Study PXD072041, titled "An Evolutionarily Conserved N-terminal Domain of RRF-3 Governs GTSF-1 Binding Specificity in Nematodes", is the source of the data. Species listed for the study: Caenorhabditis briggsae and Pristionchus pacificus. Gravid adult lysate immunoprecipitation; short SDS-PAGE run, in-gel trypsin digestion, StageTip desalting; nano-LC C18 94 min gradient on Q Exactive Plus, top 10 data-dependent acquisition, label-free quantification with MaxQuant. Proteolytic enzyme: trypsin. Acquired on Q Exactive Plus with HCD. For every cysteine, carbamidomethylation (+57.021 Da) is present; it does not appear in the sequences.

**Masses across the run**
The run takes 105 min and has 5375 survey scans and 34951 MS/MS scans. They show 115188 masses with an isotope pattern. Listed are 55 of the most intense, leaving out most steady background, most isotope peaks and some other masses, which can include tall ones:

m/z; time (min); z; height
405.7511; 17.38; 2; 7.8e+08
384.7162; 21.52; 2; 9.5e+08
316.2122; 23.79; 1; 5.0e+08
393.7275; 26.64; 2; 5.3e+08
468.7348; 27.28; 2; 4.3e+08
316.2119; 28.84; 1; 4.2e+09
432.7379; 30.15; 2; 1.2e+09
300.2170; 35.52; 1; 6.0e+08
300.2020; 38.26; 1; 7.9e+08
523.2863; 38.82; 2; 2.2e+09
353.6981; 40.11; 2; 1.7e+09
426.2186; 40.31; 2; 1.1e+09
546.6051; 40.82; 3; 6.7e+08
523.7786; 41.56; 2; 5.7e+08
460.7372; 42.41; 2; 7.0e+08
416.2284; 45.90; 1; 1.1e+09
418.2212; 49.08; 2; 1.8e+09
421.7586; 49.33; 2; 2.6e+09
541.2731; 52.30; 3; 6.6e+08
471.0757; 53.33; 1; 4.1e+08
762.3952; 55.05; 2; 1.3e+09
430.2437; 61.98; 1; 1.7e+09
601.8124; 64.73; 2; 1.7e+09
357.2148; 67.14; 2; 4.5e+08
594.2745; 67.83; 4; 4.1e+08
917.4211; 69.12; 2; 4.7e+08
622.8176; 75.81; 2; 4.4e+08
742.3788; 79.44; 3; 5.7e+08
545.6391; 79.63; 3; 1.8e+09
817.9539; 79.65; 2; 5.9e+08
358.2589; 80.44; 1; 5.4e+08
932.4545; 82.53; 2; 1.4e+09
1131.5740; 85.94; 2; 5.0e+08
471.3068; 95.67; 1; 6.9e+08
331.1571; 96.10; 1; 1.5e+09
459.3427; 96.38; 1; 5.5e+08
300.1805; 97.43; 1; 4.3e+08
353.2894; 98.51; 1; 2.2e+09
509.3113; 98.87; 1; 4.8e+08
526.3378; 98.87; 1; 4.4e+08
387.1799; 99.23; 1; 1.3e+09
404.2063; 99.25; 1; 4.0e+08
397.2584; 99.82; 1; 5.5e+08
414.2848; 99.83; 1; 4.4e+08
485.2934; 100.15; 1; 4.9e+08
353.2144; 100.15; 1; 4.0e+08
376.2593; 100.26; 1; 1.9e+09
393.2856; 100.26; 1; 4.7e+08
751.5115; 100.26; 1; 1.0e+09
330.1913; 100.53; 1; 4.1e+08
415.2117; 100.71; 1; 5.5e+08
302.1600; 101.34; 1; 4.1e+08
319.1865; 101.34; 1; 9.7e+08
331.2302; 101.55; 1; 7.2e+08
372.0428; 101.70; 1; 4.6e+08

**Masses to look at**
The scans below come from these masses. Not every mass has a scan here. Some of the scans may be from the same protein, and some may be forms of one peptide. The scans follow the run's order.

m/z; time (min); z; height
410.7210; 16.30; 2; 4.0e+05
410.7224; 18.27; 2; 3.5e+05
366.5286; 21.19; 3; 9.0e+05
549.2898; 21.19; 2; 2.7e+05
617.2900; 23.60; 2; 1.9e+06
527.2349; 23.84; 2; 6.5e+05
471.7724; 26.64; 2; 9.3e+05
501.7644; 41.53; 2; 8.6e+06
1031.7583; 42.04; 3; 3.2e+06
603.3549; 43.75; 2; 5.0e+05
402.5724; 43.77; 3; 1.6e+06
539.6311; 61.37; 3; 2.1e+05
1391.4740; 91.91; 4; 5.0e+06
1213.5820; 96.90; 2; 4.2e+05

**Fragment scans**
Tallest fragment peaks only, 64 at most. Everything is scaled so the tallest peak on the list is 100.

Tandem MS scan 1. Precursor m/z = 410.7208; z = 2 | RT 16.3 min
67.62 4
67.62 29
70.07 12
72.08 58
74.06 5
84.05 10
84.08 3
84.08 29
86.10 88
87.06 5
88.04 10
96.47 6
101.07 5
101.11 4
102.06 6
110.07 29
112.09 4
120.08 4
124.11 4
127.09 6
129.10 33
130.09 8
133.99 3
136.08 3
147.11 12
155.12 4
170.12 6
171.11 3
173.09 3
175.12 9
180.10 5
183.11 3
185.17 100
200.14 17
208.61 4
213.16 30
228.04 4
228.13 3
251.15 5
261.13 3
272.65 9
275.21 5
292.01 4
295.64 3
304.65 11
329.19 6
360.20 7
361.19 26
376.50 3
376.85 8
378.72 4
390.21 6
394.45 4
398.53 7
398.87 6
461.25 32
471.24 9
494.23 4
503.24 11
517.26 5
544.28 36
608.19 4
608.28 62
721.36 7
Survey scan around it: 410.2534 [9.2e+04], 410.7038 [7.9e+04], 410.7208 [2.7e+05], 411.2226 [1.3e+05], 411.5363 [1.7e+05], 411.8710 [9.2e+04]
Matched peaks:
| m/z | ion |
|---|---|
| 175.12 | y1 |
| 390.21 | y3 |
| 461.25 | y4 |
| 608.28 | y5 |
| 304.65 | y5^2 |
| 721.36 | y6 |
| 361.19 | y6^2 |
| 213.16 | b2 |
| 360.20 | b3 |
| 544.28 | y5-CH4SO |
| 272.65 | y5-CH4SO^2 |
| 295.64 | y5-H2O^2 |
| 329.19 | y6-CH4SO^2 |
| 185.17 | a2 |
| 378.72 | precursor-CH4SO^2 |
| 173.09 | int. AT |
| 261.13 | int. IM(+15.99) |
| 72.08 | V immonium |
| 74.06 | T immonium |
| 86.10 | L/I immonium |
| 87.06 | N immonium |
| 112.09 | R-NH3 immonium |
Putative peptide: VIM(+15.99)ATNR
Posterior probability: 60%
Alternatives: none of these [40%]

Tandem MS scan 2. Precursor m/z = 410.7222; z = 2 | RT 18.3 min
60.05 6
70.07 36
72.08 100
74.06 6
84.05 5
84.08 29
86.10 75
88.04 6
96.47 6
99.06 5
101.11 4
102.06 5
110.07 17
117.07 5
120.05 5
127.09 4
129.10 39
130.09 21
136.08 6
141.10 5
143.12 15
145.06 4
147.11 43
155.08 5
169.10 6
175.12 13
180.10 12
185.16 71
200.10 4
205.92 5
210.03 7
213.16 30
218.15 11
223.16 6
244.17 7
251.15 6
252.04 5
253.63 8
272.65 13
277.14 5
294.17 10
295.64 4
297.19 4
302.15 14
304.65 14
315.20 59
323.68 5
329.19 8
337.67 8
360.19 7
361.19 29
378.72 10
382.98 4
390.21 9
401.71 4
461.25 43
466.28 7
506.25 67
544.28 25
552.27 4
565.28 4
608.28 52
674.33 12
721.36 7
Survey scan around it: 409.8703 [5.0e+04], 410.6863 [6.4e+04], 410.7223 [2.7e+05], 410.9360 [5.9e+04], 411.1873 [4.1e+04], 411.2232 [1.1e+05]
Matched peaks:
| m/z | ion |
|---|---|
| 175.12 | y1 |
| 390.21 | y3 |
| 461.25 | y4 |
| 608.28 | y5 |
| 304.65 | y5^2 |
| 721.36 | y6 |
| 361.19 | y6^2 |
| 213.16 | b2 |
| 360.19 | b3 |
| 544.28 | y5-CH4SO |
| 272.65 | y5-CH4SO^2 |
| 295.64 | y5-H2O^2 |
| 329.19 | y6-CH4SO^2 |
| 185.16 | a2 |
| 378.72 | precursor-CH4SO^2 |
| 401.71 | precursor-H2O^2 |
| 72.08 | V immonium |
| 74.06 | T immonium |
| 86.10 | L/I immonium |
Putative peptide: VIM(+15.99)ATNR
Posterior probability: 65%
Alternatives: none of these [35%]

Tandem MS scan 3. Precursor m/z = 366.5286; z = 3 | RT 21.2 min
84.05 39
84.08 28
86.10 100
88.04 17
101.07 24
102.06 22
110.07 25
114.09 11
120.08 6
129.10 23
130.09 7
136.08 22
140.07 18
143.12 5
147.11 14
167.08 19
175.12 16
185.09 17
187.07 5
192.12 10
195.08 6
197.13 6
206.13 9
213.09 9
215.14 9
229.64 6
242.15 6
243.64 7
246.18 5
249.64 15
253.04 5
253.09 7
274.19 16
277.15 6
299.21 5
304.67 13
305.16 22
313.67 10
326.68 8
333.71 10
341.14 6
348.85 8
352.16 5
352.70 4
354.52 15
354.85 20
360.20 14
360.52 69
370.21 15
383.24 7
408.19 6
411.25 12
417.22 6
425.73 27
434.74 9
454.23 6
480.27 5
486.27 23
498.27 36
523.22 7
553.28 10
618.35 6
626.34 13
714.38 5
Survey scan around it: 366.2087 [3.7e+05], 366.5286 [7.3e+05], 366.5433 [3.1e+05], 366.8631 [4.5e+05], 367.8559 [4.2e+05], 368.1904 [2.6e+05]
Matched peaks:
| m/z | ion |
|---|---|
| 175.12 | y1 |
| 274.19 | y2 |
| 411.25 | y3 |
| 206.13 | y3^2 |
| 498.27 | y4 |
| 249.64 | y4^2 |
| 626.34 | y5 |
| 313.67 | y5^2 |
| 370.21 | y6^2 |
| 434.74 | y7^2 |
| 480.27 | y4-H2O |
| 304.67 | y5-H2O^2 |
| 305.16 | y5-NH3^2 |
| 425.73 | y7-H2O^2 |
| 213.09 | b2-NH3 |
| 341.14 | b3-H2O |
| 454.23 | b4-H2O |
| 101.07 | a1 |
| 360.52 | precursor-H2O^3 |
| 242.15 | int. LQ |
| 84.05 | E-H2O immonium |
| 86.10 | L/I immonium |
| 102.06 | E immonium |
| 110.07 | H immonium |
Putative peptide: QTELQSHVR
Posterior probability: 99%
Source protein: Imb-1 (WBGene00277793, A0A2A6CC80, Pristionchus pacificus)

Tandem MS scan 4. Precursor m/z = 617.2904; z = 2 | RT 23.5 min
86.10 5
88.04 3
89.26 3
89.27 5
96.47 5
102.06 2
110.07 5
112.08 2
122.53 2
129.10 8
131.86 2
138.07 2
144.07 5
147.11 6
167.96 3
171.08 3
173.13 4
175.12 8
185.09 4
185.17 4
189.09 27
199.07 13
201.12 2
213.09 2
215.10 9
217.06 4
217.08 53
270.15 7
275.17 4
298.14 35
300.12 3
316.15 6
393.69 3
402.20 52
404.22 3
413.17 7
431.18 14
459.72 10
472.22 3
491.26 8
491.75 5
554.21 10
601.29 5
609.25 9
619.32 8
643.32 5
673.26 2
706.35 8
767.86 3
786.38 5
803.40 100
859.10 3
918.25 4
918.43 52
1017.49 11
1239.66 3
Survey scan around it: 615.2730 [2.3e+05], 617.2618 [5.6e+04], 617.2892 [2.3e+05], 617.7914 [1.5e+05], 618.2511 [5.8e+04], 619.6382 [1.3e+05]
Matched peaks:
| m/z | ion |
|---|---|
| 175.12 | y1 |
| 404.22 | y3 |
| 491.26 | y4 |
| 619.32 | y5 |
| 706.35 | y6 |
| 803.40 | y7 |
| 402.20 | y7^2 |
| 918.43 | y8 |
| 459.72 | y8^2 |
| 1017.49 | y9 |
| 217.08 | b2 |
| 316.15 | b3 |
| 431.18 | b4 |
| 786.38 | y7-NH3 |
| 393.69 | y7-NH3^2 |
| 199.07 | b2-H2O |
| 298.14 | b3-H2O |
| 413.17 | b4-H2O |
| 88.04 | a1 |
| 189.09 | a2 |
| 173.13 | int. TV-CO |
| 185.09 | int. PS |
| 201.12 | int. TV |
| 213.09 | int. DP |
| 215.10 | int. VD |
| 300.12 | int. DPS |
Putative peptide: DTVDPSQSTQR
Posterior probability: 99%
Source protein: Rab-5 (WBGene00272040, A0A454XSV5, Pristionchus pacificus)

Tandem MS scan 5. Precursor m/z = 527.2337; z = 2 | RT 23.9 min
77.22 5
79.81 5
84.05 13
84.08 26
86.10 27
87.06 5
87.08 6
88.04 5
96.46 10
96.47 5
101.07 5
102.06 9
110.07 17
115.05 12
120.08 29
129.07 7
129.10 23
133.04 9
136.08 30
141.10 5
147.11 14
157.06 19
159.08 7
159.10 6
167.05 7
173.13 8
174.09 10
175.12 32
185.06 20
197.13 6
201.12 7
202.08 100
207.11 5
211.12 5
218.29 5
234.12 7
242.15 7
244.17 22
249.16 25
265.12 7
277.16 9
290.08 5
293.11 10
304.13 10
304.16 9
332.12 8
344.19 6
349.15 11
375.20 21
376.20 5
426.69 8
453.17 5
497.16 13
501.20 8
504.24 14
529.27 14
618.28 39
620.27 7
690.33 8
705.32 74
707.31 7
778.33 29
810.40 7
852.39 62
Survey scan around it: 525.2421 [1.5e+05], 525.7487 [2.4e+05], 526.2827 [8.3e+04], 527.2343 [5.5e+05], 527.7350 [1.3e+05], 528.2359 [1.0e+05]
Matched peaks:
| m/z | ion |
|---|---|
| 175.12 | y1 |
| 304.16 | y2 |
| 375.20 | y3 |
| 504.24 | y4 |
| 618.28 | y5 |
| 705.32 | y6 |
| 852.39 | y7 |
| 426.69 | y7^2 |
| 202.08 | b2 |
| 349.15 | b3 |
| 185.06 | b2-NH3 |
| 332.12 | b3-NH3 |
| 174.09 | a2 |
| 84.05 | E-H2O immonium |
| 87.06 | N immonium |
| 102.06 | E immonium |
| 120.08 | F immonium |
Putative peptide: SNFSNEAER
Posterior probability: 99%
Source protein: Imb-1 (WBGene00277793, A0A2A6CC80, Pristionchus pacificus)

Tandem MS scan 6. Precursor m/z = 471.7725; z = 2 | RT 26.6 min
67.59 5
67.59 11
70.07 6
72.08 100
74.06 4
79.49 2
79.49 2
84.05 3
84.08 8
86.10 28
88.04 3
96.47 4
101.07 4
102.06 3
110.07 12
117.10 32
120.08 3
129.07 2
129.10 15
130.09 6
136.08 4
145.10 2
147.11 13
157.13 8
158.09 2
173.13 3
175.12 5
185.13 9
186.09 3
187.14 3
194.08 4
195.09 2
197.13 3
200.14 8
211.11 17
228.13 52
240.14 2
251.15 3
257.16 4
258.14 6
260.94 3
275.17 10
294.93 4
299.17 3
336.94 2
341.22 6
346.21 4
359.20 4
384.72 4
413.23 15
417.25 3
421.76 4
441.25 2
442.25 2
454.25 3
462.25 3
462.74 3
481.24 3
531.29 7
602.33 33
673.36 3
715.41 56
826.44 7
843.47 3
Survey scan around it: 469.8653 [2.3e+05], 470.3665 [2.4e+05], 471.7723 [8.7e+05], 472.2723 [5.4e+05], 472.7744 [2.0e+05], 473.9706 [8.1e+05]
Matched peaks:
| m/z | ion |
|---|---|
| 147.11 | y1 |
| 275.17 | y2 |
| 346.21 | y3 |
| 417.25 | y4 |
| 531.29 | y5 |
| 602.33 | y6 |
| 715.41 | y7 |
| 843.47 | y8 |
| 228.13 | b2 |
| 341.22 | b3 |
| 129.10 | y1-H2O |
| 130.09 | y1-NH3 |
| 257.16 | y2-H2O |
| 258.14 | y2-NH3 |
| 826.44 | y8-NH3 |
| 211.11 | b2-NH3 |
| 200.14 | a2 |
| 157.13 | int. LA-CO |
| 158.09 | int. AN-CO |
| 185.13 | int. LA |
| 186.09 | int. AN |
| 299.17 | int. LAN |
| 72.08 | V immonium |
| 84.05 | Q-NH3 immonium |
| 84.08 | K-NH3 immonium |
| 86.10 | L/I immonium |
| 101.07 | Q immonium |
Putative peptide: VQLANAAQK
Posterior probability: 99%
Source protein: Conserved oligomeric Golgi complex subunit 2 (WBGene00091782, A0A2A6C2P8, Pristionchus pacificus)

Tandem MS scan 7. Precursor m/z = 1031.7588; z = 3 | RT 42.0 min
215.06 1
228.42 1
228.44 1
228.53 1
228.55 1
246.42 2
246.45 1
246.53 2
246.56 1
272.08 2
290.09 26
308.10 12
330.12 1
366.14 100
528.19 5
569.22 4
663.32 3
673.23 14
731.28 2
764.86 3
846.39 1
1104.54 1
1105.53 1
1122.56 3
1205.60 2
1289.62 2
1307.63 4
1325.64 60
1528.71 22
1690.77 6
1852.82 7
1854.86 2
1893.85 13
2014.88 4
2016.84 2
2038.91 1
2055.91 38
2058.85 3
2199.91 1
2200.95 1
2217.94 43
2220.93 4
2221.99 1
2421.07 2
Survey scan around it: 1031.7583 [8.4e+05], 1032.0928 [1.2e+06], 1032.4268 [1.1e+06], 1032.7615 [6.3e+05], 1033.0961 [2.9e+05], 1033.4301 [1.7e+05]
Matched peaks: none made
Putative peptide: unidentified

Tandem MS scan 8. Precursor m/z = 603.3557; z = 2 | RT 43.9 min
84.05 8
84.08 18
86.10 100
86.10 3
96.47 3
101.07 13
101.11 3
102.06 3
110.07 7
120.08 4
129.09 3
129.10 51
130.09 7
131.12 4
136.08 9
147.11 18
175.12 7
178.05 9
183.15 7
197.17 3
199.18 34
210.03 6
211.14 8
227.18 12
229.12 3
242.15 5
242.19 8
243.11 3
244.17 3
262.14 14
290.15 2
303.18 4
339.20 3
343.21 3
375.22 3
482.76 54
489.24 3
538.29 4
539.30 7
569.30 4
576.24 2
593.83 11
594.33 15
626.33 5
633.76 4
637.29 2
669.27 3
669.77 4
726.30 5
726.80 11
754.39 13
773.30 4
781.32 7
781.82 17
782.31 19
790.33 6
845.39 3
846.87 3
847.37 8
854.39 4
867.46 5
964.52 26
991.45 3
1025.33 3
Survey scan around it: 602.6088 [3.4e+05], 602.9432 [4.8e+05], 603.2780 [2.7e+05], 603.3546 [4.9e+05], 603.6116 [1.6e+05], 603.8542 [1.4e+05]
Matched peaks:
| m/z | ion |
|---|---|
| 175.12 | y1 |
| 343.21 | y3 |
| 569.30 | y5 |
| 626.33 | y6 |
| 754.39 | y8 |
| 867.46 | y9 |
| 964.52 | y10 |
| 482.76 | y10^2 |
| 539.30 | y11^2 |
| 242.19 | b2 |
| 101.11 | a1 |
| 242.15 | int. LGA |
| 339.20 | int. PLGA |
| 84.05 | E-H2O immonium |
| 84.08 | K-NH3 immonium |
| 86.10 | L/I immonium |
| 102.06 | E immonium |
Putative peptide: KLPLGAGPEPAR
Posterior probability: 99%
Source protein: Rab-5 (WBGene00272040, A0A454XSV5, Pristionchus pacificus)
Likely also present: ILQNADCHSNDYIDK/3 at m/z 602.61, with y1 147.11, b2 227.18, y2 262.14, y3 375.22, y4 538.29, y7 854.39, y8 991.45

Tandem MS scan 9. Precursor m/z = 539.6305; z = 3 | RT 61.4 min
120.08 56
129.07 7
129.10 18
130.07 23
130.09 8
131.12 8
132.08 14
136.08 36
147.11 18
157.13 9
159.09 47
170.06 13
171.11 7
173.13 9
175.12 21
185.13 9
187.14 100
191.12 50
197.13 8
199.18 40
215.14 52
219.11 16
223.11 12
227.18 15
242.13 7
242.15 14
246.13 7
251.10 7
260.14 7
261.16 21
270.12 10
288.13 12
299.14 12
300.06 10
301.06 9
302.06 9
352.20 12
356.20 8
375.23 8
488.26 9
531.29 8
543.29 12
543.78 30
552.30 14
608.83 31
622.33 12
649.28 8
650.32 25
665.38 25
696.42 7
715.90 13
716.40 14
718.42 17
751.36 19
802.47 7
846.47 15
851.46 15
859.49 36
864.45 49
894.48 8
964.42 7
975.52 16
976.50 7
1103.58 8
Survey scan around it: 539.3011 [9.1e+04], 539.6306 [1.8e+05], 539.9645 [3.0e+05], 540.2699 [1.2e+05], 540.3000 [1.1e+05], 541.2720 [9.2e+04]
Matched peaks: none made
Putative peptide: not identified

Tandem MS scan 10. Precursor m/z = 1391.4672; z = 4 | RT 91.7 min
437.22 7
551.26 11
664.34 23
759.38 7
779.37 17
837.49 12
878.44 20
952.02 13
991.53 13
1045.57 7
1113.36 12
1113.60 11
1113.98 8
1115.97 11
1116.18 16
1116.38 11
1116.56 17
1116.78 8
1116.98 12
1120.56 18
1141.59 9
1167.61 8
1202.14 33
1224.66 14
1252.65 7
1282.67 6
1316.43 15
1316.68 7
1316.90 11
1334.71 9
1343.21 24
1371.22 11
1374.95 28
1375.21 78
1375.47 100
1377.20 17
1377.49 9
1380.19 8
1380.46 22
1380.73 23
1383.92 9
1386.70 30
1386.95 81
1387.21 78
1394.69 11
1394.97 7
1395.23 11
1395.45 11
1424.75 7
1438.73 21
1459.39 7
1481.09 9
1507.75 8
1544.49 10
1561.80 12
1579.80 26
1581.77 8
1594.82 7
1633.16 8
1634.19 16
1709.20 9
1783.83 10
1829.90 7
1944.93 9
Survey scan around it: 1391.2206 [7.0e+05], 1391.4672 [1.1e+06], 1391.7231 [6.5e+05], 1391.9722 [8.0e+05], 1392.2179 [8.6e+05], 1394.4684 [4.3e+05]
Matched peaks: none made
Putative peptide: unidentified

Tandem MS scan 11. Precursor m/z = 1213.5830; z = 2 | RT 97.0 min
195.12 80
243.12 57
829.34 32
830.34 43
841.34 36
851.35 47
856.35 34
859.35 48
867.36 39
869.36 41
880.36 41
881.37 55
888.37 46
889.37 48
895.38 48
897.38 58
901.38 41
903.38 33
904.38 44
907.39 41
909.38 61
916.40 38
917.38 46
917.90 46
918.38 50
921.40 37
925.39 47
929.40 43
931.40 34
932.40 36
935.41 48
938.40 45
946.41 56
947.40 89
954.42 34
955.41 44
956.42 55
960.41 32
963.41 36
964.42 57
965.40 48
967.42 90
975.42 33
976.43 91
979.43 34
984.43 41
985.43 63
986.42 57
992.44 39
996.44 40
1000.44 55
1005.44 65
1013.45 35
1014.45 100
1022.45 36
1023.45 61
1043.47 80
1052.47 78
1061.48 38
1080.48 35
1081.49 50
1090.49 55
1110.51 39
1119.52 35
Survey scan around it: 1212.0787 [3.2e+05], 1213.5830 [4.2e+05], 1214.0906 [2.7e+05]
Matched peaks: none made
Putative peptide: none found

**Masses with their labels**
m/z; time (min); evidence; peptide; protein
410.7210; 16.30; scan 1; VIM(+15.99)ATNR (uncertain); -
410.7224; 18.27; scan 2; VIM(+15.99)ATNR (uncertain); -
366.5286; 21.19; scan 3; QTELQSHVR; Imb-1 (A0A2A6CC80)
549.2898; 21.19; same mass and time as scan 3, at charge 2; QTELQSHVR; Imb-1 (A0A2A6CC80)
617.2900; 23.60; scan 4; DTVDPSQSTQR; Rab-5 (A0A454XSV5)
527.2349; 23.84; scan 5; SNFSNEAER; Imb-1 (A0A2A6CC80)
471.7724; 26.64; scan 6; VQLANAAQK; Conserved oligomeric Golgi complex subunit 2 (A0A2A6C2P8)
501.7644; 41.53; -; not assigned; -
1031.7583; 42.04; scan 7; not assigned; -
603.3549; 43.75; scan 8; KLPLGAGPEPAR; Rab-5 (A0A454XSV5)
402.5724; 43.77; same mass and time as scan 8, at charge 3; KLPLGAGPEPAR; Rab-5 (A0A454XSV5)
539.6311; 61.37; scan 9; not assigned; -
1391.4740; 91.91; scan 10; not assigned; -
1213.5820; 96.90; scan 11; not assigned; -

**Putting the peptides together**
- Scans 3 and 5: 2 peptides of Imb-1 (WBGene00277793, A0A2A6CC80, Pristionchus pacificus). These scans cover residues 48-56 and 208-216 of its 889 residues.
- Scans 4 and 8: 2 peptides of Rab-5 (WBGene00272040, A0A454XSV5, Pristionchus pacificus). These scans cover residues 174-196 of its 204 residues.